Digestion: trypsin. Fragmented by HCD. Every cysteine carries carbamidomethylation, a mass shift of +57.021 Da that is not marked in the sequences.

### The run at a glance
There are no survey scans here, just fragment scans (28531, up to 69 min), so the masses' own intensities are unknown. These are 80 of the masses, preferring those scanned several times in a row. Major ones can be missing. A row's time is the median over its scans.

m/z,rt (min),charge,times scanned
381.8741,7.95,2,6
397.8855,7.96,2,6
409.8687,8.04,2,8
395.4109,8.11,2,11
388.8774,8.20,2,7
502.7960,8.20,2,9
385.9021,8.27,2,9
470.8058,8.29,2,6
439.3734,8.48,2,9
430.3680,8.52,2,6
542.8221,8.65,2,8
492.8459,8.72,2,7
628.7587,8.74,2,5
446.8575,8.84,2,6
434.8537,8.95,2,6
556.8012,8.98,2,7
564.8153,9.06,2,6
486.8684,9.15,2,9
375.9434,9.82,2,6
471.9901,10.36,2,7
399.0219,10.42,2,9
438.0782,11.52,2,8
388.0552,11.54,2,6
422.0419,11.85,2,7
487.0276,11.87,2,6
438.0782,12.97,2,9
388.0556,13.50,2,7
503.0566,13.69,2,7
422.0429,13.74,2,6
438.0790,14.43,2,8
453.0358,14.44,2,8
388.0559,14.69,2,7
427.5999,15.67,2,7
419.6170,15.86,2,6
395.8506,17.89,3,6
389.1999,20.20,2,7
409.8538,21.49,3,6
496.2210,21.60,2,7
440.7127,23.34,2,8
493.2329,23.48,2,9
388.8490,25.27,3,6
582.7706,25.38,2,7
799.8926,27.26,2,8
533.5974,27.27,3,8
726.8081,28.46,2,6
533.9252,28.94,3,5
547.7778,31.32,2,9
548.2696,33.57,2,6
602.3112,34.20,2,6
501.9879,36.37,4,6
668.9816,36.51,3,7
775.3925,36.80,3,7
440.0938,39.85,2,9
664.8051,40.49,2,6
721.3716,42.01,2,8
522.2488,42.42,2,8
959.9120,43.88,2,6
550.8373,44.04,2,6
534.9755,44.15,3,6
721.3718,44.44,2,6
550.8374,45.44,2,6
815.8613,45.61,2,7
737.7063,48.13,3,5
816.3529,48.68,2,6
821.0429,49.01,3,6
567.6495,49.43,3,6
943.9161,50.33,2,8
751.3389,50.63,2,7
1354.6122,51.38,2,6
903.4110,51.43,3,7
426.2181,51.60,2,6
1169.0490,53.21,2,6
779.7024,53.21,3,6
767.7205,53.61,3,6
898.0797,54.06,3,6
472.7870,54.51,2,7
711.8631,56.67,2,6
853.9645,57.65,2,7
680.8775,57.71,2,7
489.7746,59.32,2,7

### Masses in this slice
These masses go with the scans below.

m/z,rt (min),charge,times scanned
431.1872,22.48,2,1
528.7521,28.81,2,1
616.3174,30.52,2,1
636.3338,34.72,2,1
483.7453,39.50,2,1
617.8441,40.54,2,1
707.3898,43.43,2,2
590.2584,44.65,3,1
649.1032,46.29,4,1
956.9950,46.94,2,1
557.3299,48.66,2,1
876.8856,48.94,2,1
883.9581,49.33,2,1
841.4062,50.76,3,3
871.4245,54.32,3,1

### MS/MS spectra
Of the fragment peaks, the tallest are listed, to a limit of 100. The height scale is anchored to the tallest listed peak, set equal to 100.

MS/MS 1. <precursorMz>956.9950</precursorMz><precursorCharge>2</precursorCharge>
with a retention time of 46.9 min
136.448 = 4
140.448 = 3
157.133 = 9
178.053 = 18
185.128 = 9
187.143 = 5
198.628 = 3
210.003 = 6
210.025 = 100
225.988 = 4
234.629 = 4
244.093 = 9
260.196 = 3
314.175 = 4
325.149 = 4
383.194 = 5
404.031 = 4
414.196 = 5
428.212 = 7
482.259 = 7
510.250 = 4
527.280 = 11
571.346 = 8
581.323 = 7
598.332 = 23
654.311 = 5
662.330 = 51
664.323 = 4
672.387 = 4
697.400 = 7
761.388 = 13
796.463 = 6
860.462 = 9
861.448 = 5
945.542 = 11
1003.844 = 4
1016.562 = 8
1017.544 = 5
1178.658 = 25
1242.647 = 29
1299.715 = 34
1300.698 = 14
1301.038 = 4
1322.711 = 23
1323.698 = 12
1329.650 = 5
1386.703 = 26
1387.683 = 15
Sequence: AIENVGSPEGVVVPGVM(ox)SR, 98%
Ion assignments:
- 662.330: y6
- 1242.647: y12
- 1386.703: y14
- 1322.711: y14-CH4SO
- 598.332: y6-CH4SO
- 761.388: y7
- 527.280: b5
- 157.133: a2
- 185.128: b2
- 860.462: y8
- 1016.562: y10
- 482.259: int. PEGVV
- 428.212: b4
- 697.400: y7-CH4SO
- 796.463: y8-CH4SO
- 383.194: int. PEGV
- 654.311: b7-NH3
- 510.250: b5-NH3
- 314.175: b3

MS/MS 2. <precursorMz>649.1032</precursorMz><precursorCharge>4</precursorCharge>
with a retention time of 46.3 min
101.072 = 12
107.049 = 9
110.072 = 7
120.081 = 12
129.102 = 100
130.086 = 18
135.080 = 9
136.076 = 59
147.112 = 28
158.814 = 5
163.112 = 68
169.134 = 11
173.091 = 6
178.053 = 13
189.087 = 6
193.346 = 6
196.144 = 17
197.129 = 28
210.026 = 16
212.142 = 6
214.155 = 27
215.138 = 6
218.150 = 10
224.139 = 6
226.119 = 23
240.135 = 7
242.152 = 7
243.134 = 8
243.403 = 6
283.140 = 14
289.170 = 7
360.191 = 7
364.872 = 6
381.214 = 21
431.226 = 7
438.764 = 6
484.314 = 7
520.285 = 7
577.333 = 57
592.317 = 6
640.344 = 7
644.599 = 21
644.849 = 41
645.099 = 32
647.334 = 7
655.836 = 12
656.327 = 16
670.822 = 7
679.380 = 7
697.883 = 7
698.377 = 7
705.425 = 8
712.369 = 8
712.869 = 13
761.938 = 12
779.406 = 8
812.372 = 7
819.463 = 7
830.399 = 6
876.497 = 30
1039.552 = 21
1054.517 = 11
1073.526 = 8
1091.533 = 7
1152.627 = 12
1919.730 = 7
Sequence: QIKDTEDQIKEIIYGNKPVYAK, 99%
Ion assignments:
- 129.102: y1-H2O
- 136.076: immonium Y
- 577.333: y5
- 644.849: p-NH3^4+
- 645.099: p-NH3^4+ iso1
- 876.497: y8
- 197.129: int. PV
- 147.112: y1
- 214.155: a2
- 644.599: p-H2O^4+
- 381.214: y3
- 1039.552: y9
- 130.086: y1-NH3
- 656.327: b11-NH3^2+
- 712.869: b12-NH3^2+
- 655.836: b11-H2O^2+
- 1152.627: y10
- 101.072: a1
- 761.938: y13^2+
- 1054.517: b9-NH3
- 169.134: int. PV-CO
- 218.150: y2
- 712.369: b12-H2O^2+
- 705.425: y6
- 243.134: int. EI
- 812.372: b7-H2O
- 242.152: b2
- 289.170: y5^2+
- 431.226: int. PVYA
- 819.463: y7
- 360.191: int. PVY
- 520.285: y9^2+
- 697.883: y12^2+
- 484.314: int. IKEI
- 830.399: b7
- 215.138: int. EI-CO
- 592.317: b15^3+
- 224.139: b2-H2O

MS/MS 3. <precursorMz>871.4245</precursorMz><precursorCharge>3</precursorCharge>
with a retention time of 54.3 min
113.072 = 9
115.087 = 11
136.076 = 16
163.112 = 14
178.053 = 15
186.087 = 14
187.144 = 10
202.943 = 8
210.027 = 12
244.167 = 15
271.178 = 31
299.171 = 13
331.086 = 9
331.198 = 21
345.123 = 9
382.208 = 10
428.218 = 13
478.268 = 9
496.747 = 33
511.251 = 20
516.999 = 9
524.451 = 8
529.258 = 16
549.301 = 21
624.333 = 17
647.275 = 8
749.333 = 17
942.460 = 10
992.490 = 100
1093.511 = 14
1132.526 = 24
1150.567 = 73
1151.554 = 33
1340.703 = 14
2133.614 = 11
Sequence: AGGIETIAN(deam)DYSLRGTPSCVAFSPK, 75% / AGGIETIANDYSLRGTPSCVAFSPK via the M+1 peak, 10%
The extra dalton could be deamidation or an isotope peak.
Ion assignments (first sequence):
- 992.490: y9
- 1150.567: y11
- 496.747: y9^2+
- 271.178: a4
- 1132.526: y11-H2O
- 331.198: y3
- 549.301: y5
- 511.251: b6-H2O
- 624.333: b7-H2O
- 136.076: immonium Y
- 529.258: b6
- 244.167: y2
- 186.087: b3
- 299.171: b4
- 428.218: b5
- 345.123: int. PSC
- 478.268: y4

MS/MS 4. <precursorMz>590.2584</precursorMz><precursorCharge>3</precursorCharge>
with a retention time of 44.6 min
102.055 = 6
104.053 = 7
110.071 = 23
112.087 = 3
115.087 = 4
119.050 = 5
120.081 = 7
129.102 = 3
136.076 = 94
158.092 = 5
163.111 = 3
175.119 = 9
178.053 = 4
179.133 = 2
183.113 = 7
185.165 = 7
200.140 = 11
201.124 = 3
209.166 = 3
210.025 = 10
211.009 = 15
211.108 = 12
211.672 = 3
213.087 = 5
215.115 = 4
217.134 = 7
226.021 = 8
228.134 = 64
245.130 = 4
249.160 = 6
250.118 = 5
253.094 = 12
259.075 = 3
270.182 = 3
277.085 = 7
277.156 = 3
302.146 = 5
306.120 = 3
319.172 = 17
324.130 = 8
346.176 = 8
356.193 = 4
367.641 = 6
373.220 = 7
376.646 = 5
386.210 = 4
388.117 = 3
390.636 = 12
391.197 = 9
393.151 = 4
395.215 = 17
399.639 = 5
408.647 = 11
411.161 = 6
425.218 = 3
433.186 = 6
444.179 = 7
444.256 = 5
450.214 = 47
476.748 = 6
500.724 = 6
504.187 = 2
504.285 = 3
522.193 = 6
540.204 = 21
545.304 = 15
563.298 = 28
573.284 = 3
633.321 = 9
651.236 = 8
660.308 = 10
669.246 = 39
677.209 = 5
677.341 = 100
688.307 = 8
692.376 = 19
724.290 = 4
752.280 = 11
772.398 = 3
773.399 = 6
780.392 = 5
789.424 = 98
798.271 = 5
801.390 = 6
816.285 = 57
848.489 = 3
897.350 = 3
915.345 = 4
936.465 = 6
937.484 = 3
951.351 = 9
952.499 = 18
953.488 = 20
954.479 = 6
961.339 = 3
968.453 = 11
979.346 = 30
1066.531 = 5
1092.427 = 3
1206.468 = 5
Sequence: HDASEEM(ox)YLNIMSGR, 99%
Ion assignments:
- 677.341: y6
- 136.076: immonium Y
- 228.134: int. LN
- 816.285: b7
- 450.214: y4
- 669.246: b6
- 979.346: b8
- 563.298: y5
- 110.071: immonium H
- 540.204: b5
- 953.488: y8
- 319.172: y3
- 253.094: b2
- 200.140: int. LN-CO
- 752.280: b7-CH4SO
- 408.647: b7^2+
- 660.308: y6-NH3
- 175.119: y1
- 391.197: int. YLN
- 951.351: a8
- 651.236: b6-H2O
- 324.130: b3
- 277.085: int. EM(ox)
- 104.053: immonium M
- 411.161: b4
- 249.160: int. YL-CO
- 936.465: y8-NH3
- 522.193: b5-H2O
- 102.055: immonium E
- 773.399: y7-NH3
- 433.186: y4-NH3
- 798.271: b7-H2O
- 302.146: y3-NH3
- 1206.468: b10
- 158.092: y1-NH3
- 399.639: b7-H2O^2+
- 915.345: b8-CH4SO
- 393.151: b4-H2O
- 215.115: y2-NH3
- 245.130: int. IM
- 259.075: int. EM(ox)-H2O
- 306.120: b3-H2O
- 277.156: int. YL
- 961.339: b8-H2O
- 1092.427: b9
- 112.087: immonium R-NH3
- 504.285: int. YLNI

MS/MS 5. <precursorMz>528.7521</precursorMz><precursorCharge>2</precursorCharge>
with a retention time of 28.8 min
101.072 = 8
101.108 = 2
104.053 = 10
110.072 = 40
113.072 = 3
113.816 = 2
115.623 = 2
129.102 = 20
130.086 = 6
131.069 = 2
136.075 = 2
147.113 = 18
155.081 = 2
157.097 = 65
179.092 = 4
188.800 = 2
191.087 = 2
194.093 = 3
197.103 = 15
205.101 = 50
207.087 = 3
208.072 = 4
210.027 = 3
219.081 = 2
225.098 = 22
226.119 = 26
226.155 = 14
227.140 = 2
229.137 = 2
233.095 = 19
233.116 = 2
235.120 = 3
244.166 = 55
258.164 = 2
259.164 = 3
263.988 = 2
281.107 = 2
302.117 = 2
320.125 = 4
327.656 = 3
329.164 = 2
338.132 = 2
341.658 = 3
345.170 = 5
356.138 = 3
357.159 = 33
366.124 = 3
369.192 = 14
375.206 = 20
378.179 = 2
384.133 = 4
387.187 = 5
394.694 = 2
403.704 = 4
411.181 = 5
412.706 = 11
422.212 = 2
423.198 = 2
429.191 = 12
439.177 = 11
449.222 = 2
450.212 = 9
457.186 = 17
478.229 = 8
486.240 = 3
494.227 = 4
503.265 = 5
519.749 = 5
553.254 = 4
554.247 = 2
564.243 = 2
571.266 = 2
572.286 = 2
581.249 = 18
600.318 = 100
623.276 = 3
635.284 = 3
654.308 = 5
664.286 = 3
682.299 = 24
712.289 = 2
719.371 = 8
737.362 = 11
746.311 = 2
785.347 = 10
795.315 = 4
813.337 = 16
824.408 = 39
Sequence: TMSHPQMPK, 99%
Ion assignments:
- 600.318: y5
- 244.166: y2
- 205.101: a2
- 110.072: immonium H
- 824.408: y7
- 357.159: int. PQM
- 226.119: int. PQ
- 682.299: b6
- 225.098: int. SH
- 375.206: y3
- 129.102: y1-H2O
- 233.095: b2
- 147.113: y1
- 457.186: b4
- 813.337: b7
- 197.103: int. SH-CO
- 369.192: y6^2+
- 226.155: y2-H2O
- 429.191: a4
- 439.177: b4-H2O
- 412.706: y7^2+
- 785.347: a7
- 104.053: immonium M
- 450.212: int. SHPQ
- 101.072: immonium Q
- 478.229: y8^2+
- 130.086: y1-NH3
- 519.749: p-H2O^2+
- 503.265: y4
- 320.125: b3
- 403.704: y7-H2O^2+
- 235.120: int. HP
- 664.286: b6-H2O
- 207.087: int. SH-H2O
- 486.240: y4-NH3
- 356.138: int. MSH
- 227.140: y2-NH3
- 219.081: int. MS
- 302.117: b3-H2O
- 101.108: immonium K
- 191.087: int. MS-CO

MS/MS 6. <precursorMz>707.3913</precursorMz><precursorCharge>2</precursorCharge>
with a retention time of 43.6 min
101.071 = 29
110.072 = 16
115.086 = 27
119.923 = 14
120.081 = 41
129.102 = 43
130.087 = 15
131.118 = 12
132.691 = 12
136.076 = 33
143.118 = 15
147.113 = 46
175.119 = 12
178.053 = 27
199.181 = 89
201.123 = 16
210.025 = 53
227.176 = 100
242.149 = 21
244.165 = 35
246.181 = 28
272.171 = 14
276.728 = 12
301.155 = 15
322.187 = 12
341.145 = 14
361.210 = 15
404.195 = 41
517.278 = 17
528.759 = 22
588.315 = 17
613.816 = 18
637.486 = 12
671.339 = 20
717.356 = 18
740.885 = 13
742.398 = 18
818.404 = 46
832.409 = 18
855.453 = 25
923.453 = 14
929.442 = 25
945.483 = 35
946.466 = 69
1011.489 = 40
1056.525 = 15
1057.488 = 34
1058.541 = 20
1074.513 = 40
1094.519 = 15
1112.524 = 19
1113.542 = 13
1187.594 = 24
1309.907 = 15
Sequence: ILIQQTEALCPK, 99%
Ion assignments:
- 227.176: b2
- 199.181: a2
- 946.466: y8
- 147.113: y1
- 818.404: y7
- 129.102: y1-H2O
- 404.195: y3
- 1074.513: y9
- 244.165: y2
- 1057.488: y9-NH3
- 101.071: immonium Q
- 929.442: y8-NH3
- 1187.594: y10
- 528.759: y9-H2O^2+
- 242.149: int. IQ
- 717.356: y6
- 517.278: y4
- 588.315: y5
- 130.087: y1-NH3

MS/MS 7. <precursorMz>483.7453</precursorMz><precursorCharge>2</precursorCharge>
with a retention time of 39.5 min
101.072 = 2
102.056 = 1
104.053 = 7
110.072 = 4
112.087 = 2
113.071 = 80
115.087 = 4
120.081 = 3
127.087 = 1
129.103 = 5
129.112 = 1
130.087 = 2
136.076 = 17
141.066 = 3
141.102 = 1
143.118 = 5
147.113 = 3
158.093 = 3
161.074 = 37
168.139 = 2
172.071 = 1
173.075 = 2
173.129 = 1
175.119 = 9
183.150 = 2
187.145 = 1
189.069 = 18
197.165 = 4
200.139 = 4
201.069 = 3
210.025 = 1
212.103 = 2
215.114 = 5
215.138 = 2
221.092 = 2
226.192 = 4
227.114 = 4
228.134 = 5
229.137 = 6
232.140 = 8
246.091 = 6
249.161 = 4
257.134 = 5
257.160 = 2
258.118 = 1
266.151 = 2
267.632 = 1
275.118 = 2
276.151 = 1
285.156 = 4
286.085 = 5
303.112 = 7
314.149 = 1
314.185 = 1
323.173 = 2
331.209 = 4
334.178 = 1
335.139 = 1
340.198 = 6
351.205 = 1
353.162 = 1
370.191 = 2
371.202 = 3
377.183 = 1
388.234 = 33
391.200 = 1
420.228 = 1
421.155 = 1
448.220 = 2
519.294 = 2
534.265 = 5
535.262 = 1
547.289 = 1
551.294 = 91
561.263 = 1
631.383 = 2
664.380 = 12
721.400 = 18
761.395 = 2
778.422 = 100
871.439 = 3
Sequence: GMGGIYGVGR, 85% / GMGGLYGVGR, 15%
These differ only by I and L, which have the same mass.
Ion assignments (first sequence):
- 778.422: y8
- 551.294: y5
- 161.074: a2
- 388.234: y4
- 189.069: b2
- 721.400: y7
- 136.076: immonium Y
- 664.380: y6
- 175.119: y1
- 232.140: y2
- 303.112: b4
- 104.053: immonium M
- 246.091: b3
- 215.114: y2-NH3
- 228.134: int. GGI
- 534.265: y5-NH3
- 331.209: y3
- 371.202: y4-NH3
- 158.093: y1-NH3
- 112.087: immonium R-NH3
- 275.118: a4
- 221.092: int. YG
- 761.395: y8-NH3
- 377.183: int. YGVG
- 276.151: y5^2+
- 314.185: y3-NH3
- 129.112: immonium R
- 334.178: int. GIY
- 391.200: int. GGIY

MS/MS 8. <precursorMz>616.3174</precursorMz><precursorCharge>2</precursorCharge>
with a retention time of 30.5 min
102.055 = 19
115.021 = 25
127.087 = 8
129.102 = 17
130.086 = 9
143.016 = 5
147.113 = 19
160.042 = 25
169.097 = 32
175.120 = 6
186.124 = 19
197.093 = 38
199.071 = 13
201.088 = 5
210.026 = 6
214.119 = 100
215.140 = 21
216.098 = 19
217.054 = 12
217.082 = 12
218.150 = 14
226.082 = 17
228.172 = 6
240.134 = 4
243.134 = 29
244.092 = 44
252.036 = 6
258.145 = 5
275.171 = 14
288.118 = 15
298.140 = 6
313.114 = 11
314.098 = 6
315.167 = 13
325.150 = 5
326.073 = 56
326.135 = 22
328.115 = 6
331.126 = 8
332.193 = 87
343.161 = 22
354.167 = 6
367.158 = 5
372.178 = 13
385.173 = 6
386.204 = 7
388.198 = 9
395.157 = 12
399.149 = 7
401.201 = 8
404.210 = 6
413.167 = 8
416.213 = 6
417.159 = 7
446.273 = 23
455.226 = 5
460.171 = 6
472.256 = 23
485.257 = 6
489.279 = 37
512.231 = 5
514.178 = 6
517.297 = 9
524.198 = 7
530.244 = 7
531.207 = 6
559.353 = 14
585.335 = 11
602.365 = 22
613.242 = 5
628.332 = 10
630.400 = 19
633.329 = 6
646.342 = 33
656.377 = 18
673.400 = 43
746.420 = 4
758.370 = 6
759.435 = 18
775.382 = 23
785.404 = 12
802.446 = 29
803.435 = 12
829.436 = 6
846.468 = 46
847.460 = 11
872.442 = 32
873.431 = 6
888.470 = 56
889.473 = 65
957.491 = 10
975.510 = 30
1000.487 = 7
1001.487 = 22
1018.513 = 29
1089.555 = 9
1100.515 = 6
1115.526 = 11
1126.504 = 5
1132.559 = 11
Sequence: VNESEAIR(cit)NAK, 90%
Ion assignments:
- 214.119: b2
- 332.193: y3
- 889.473: y8
- 244.092: int. NE
- 673.400: y6
- 197.093: b2-NH3
- 489.279: y4
- 872.442: y8-NH3
- 802.446: y7
- 1018.513: y9
- 472.256: y4-NH3
- 343.161: b3
- 1001.487: y9-NH3
- 326.135: b3-NH3
- 602.365: y5
- 186.124: a2
- 216.098: int. NE-CO
- 102.055: immonium E
- 147.113: y1
- 656.377: y6-NH3
- 129.102: y1-H2O
- 226.082: int. NE-H2O
- 288.118: int. SEA
- 218.150: y2
- 199.071: int. ES-H2O
- 315.167: a3
- 217.082: int. ES
- 585.335: y5-NH3
- 1132.559: y10
- 1115.526: y10-NH3
- 313.114: int. NES-H2O
- 130.086: y1-NH3
- 413.167: b4-NH3
- 401.201: int. SEAI
- 331.126: int. NES
- 417.159: int. ESEA
- 460.171: int. NESE
- 201.088: int. EA
- 613.242: b6-NH3
- 325.150: b3-H2O

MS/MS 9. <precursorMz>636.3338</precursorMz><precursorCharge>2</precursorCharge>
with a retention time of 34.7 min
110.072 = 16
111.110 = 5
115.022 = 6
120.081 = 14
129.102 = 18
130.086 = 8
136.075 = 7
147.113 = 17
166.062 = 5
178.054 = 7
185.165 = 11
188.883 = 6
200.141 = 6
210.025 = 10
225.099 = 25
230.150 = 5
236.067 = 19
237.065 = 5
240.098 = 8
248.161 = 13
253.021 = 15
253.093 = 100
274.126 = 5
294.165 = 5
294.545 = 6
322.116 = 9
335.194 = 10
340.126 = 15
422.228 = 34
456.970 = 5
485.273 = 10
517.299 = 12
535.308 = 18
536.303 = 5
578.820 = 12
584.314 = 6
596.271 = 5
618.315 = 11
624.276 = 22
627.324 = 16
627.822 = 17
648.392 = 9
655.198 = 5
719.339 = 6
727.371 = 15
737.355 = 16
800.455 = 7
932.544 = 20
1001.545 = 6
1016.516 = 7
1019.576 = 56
Sequence: DHSGNILISSTK, 99%
Ion assignments:
- 253.093: b2
- 1019.576: y10
- 422.228: y4
- 225.099: a2
- 624.276: b6
- 932.544: y9
- 535.308: y5
- 129.102: y1-H2O
- 627.822: p-NH3^2+
- 147.113: y1
- 110.072: immonium H
- 627.324: p-H2O^2+
- 737.355: b7
- 340.126: b3
- 248.161: y2
- 578.820: y11^2+
- 517.299: y5-H2O
- 335.194: y3
- 322.116: b3-H2O
- 648.392: y6
- 130.086: y1-NH3
- 230.150: y2-H2O

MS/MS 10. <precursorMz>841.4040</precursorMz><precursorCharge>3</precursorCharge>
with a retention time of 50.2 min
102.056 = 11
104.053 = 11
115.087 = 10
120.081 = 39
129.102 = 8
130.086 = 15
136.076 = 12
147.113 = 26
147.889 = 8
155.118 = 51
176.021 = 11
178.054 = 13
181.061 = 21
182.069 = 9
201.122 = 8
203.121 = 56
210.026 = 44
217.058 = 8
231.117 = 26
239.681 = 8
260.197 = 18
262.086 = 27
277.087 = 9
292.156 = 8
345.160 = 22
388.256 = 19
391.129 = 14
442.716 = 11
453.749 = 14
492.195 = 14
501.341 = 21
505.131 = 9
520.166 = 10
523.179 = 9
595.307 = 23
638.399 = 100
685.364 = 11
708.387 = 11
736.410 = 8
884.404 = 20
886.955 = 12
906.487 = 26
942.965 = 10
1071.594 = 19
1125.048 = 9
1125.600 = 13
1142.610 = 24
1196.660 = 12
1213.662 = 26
Sequence: VMNM(ox)EESTNGSLAAEFR(cit)HLQLK, 90%
Ion assignments:
- 638.399: y5
- 203.121: a2
- 120.081: immonium F
- 262.086: int. NM(ox)
- 231.117: b2
- 147.113: y1
- 1213.662: y10
- 345.160: b3
- 501.341: y4
- 388.256: y3
- 1071.594: y8
- 260.197: y2
- 130.086: y1-NH3
- 391.129: int. NM(ox)E
- 492.195: b4
- 1125.600: y9-NH3
- 102.056: immonium E
- 104.053: immonium M
- 277.087: int. M(ox)E
- 129.102: y1-H2O
- 201.122: int. SL

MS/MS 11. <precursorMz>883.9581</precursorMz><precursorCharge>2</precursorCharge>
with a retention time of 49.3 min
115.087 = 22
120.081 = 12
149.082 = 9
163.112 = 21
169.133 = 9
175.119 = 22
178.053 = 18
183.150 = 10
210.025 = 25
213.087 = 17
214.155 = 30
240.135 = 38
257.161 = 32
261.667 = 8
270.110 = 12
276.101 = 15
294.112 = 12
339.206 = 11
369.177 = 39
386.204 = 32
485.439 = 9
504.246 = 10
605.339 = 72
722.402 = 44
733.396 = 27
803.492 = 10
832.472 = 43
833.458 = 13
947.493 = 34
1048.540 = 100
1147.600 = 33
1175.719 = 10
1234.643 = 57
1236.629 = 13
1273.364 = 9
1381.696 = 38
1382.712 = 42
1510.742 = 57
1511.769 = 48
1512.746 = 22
Sequence: VREFSVTDVQPYAVR via the M+1 peak, 90%
Ion assignments:
- 1048.540: y9
- 605.339: y5
- 1510.742: y13
- 1234.643: y11
- 832.472: y7
- 1381.696: y12
- 947.493: y8
- 1147.600: y10
- 257.161: y2-NH3
- 733.396: y6
- 175.119: y1
- 120.081: immonium F

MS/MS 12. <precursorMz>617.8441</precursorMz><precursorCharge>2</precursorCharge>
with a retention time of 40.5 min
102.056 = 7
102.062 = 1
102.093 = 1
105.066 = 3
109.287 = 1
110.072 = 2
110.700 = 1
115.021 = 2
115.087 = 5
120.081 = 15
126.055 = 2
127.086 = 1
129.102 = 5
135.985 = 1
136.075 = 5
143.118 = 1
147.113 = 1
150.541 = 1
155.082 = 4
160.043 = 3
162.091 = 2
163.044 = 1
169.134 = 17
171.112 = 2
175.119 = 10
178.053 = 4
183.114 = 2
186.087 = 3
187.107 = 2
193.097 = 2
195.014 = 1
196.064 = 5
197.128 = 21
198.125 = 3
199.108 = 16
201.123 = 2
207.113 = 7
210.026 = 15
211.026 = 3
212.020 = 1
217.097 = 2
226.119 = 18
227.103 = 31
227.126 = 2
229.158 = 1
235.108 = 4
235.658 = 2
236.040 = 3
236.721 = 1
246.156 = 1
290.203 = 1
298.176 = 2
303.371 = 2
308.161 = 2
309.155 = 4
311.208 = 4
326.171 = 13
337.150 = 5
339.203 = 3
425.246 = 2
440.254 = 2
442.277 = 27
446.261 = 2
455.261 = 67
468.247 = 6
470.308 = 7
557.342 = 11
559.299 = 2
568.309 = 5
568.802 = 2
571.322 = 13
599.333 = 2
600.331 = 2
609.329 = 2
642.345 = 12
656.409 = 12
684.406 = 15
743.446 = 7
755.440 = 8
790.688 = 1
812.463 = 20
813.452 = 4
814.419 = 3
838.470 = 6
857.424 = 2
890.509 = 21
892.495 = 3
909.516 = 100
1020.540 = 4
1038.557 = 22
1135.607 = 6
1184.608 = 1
Sequence: VPEPGALEPVAR, 99%
Ion assignments:
- 909.516: y9
- 455.261: y9^2+
- 227.103: int. PE
- 442.277: y4
- 1038.557: y10
- 197.128: b2
- 812.463: y8
- 226.119: int. PGA
- 169.134: a2
- 199.108: int. PE-CO
- 684.406: y6
- 326.171: b3
- 571.322: y5
- 175.119: y1
- 755.440: y7
- 102.056: immonium E
- 1135.607: y11
- 468.247: int. PGALE
- 568.309: y11^2+
- 1020.540: y10-H2O
- 155.082: int. PG
- 339.203: int. PGAL
- 892.495: y9-NH3
- 298.176: a3
- 559.299: y11-H2O^2+
- 308.161: b3-H2O
- 609.329: p-NH3^2+
- 425.246: y4-NH3
- 171.112: int. VA
- 246.156: y2
- 127.086: int. PG-CO
- 143.118: int. VA-CO

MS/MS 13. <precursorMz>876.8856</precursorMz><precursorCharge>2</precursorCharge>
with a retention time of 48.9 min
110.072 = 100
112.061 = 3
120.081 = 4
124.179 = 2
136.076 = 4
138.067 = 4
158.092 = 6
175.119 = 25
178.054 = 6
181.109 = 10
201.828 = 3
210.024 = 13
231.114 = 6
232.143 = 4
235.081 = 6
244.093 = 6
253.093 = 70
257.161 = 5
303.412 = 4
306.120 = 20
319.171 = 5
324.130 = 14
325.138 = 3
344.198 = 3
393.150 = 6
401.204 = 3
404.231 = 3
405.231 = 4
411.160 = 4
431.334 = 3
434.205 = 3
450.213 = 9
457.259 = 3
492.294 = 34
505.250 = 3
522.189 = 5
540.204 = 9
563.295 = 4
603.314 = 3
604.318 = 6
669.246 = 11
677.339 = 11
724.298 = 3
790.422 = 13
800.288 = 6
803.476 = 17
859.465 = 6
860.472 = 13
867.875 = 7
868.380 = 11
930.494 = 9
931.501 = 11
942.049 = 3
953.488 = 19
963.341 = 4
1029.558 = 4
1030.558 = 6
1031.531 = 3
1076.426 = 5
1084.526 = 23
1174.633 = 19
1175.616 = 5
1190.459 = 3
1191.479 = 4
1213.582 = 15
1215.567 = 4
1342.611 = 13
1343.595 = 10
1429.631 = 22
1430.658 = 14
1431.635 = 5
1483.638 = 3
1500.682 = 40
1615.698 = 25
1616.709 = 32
Against scan 4, this peptide measures about 16.00 Da lighter. The peaks in common include scan 4's b5, b6, y1, y3, y4, y5, y6 and y8. Shifted by that mass: that scan's b7 to 800.288, b8 to 963.341, b9 to 1076.426.
Sequence: HDASEEMYLNIMSGR, 99%
Ion assignments:
- 110.072: immonium H
- 253.093: b2
- 1500.682: y13
- 1616.709: y14 iso1
- 175.119: y1
- 1615.698: y14
- 1084.526: y9
- 1429.631: y12
- 306.120: b3-H2O
- 953.488: y8
- 1213.582: y10
- 324.130: b3
- 790.422: y7
- 1342.611: y11
- 868.380: p-NH3^2+
- 669.246: b6
- 677.339: y6
- 450.213: y4
- 540.204: b5
- 867.875: p-H2O^2+
- 393.150: b4-H2O
- 800.288: b7
- 158.092: y1-NH3
- 235.081: b2-H2O
- 319.171: y3
- 522.189: b5-H2O
- 1076.426: b9
- 411.160: b4
- 563.295: y5
- 963.341: b8
- 136.076: immonium Y
- 232.143: y2
- 1483.638: y13-NH3

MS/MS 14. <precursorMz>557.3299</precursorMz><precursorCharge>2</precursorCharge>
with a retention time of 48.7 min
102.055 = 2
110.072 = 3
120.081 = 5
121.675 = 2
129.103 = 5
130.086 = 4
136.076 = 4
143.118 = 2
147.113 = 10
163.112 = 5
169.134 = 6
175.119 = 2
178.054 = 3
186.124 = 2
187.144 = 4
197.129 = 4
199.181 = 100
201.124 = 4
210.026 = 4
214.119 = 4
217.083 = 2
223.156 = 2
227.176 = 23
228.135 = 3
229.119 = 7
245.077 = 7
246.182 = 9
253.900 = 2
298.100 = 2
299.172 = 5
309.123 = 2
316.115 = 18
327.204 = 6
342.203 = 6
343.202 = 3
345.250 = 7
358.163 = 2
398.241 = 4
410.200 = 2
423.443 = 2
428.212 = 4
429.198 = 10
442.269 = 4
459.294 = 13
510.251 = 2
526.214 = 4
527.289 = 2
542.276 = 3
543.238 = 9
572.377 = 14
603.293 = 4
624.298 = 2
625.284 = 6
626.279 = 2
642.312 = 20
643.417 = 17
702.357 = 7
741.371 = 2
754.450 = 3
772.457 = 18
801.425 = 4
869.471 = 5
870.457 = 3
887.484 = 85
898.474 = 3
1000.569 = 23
Sequence: LLDEALNVVK, 99%
Ion assignments:
- 199.181: a2
- 887.484: y8
- 227.176: b2
- 1000.569: y9
- 772.457: y7
- 316.115: int. DEA
- 643.417: y6
- 572.377: y5
- 459.294: y4
- 429.198: int. LDEA
- 147.113: y1
- 246.182: y2
- 245.077: int. DE
- 229.119: int. LD
- 345.250: y3
- 342.203: b3
- 327.204: int. LNV
- 129.103: y1-H2O
- 869.471: y8-H2O
- 299.172: int. ALN
- 130.086: y1-NH3
- 398.241: int. ALNV
- 214.119: int. NV
- 442.269: y4-NH3
- 201.124: int. LD-CO
- 428.212: int. EALN
- 754.450: y7-H2O
- 228.135: int. LN
- 870.457: y8-NH3
- 102.055: immonium E
- 217.083: int. DE-CO
- 186.124: int. NV-CO
- 358.163: int. LDE

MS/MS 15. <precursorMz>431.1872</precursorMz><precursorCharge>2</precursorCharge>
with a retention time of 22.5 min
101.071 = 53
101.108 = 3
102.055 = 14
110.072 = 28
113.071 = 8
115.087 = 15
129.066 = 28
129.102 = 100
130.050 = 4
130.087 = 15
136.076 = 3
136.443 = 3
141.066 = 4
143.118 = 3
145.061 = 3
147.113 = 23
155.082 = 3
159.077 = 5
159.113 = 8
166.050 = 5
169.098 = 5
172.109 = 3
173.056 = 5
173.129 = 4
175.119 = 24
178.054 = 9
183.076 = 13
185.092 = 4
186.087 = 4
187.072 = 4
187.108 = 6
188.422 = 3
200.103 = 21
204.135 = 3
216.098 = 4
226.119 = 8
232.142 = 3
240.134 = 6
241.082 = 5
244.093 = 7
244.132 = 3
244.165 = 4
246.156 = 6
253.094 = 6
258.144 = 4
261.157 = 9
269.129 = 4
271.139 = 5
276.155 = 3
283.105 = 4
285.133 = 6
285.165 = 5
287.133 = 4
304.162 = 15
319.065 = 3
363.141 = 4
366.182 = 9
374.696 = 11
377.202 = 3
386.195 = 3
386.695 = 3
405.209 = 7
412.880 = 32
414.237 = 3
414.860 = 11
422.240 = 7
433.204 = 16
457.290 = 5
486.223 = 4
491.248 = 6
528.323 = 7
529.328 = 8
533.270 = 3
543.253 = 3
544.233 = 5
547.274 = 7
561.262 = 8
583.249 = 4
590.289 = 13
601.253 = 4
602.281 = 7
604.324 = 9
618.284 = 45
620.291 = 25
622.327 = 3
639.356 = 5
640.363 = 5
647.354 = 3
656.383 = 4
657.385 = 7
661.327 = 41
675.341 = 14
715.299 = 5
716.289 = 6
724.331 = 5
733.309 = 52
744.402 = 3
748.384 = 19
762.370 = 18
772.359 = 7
Sequence: GADGQEER, 99%
Ion assignments:
- 101.071: a2
- 733.309: y6
- 618.284: y5
- 129.066: b2
- 175.119: y1
- 433.204: y3
- 304.162: y2
- 102.055: immonium E
- 561.262: y4
- 244.093: b3
- 716.289: y6-NH3
- 715.299: y6-H2O
- 544.233: y4-NH3
- 287.133: y2-NH3
- 601.253: y5-NH3
- 283.105: b4-H2O
- 216.098: a3
- 543.253: y4-H2O

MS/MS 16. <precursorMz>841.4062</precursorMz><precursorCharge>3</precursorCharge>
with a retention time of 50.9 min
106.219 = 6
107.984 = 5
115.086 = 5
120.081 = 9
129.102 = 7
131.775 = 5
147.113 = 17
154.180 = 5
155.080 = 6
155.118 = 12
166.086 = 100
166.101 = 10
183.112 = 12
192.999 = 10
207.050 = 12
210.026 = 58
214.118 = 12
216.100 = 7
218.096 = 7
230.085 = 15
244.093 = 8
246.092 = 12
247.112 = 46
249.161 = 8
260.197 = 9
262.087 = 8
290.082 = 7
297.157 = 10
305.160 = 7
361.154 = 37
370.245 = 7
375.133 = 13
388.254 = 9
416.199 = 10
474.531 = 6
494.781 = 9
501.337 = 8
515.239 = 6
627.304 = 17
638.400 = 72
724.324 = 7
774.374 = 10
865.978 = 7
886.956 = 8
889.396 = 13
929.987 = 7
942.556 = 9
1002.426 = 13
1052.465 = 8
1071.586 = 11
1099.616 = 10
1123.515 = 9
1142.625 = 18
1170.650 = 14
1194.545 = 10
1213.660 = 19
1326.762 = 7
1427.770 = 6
Same precursor as scan 10. A modification may sit on another residue here, which would move the fragments between the two sites. Recurring here: scan 10's y1, y2, y3, y4, y5, y8 and y10.
Sequence: VM(ox)NMEESTNGSLAAEFR(cit)HLQLK, 90%
Ion assignments:
- 638.400: y5
- 247.112: b2
- 361.154: b3
- 1213.660: y10
- 1142.625: y9
- 147.113: y1
- 375.133: int. NME
- 1002.426: b18-H2O^2+
- 183.112: b2-CH4SO
- 1071.586: y8
- 297.157: b3-CH4SO
- 260.197: y2
- 120.081: immonium F
- 1123.515: b20-NH3^2+
- 388.254: y3
- 942.556: y7
- 886.956: y16^2+
- 501.337: y4
- 1326.762: y11
- 129.102: y1-H2O
- 370.245: y3-H2O

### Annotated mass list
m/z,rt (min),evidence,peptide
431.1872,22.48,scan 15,GADGQEER
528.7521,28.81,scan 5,TMSHPQMPK
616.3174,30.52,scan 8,VNESEAIR(cit)NAK
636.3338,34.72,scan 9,DHSGNILISSTK
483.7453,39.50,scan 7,GMGGIYGVGR
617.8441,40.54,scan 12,VPEPGALEPVAR
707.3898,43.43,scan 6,ILIQQTEALCPK
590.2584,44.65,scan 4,HDASEEM(ox)YLNIMSGR
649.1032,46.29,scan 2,QIKDTEDQIKEIIYGNKPVYAK
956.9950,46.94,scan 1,AIENVGSPEGVVVPGVM(ox)SR
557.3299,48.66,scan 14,LLDEALNVVK
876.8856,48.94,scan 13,HDASEEMYLNIMSGR
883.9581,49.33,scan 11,VREFSVTDVQPYAVR via the M+1 peak
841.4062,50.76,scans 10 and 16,VM(ox)NMEESTNGSLAAEFR(cit)HLQLK
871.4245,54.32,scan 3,AGGIETIAN(deam)DYSLRGTPSCVAFSPK (uncertain)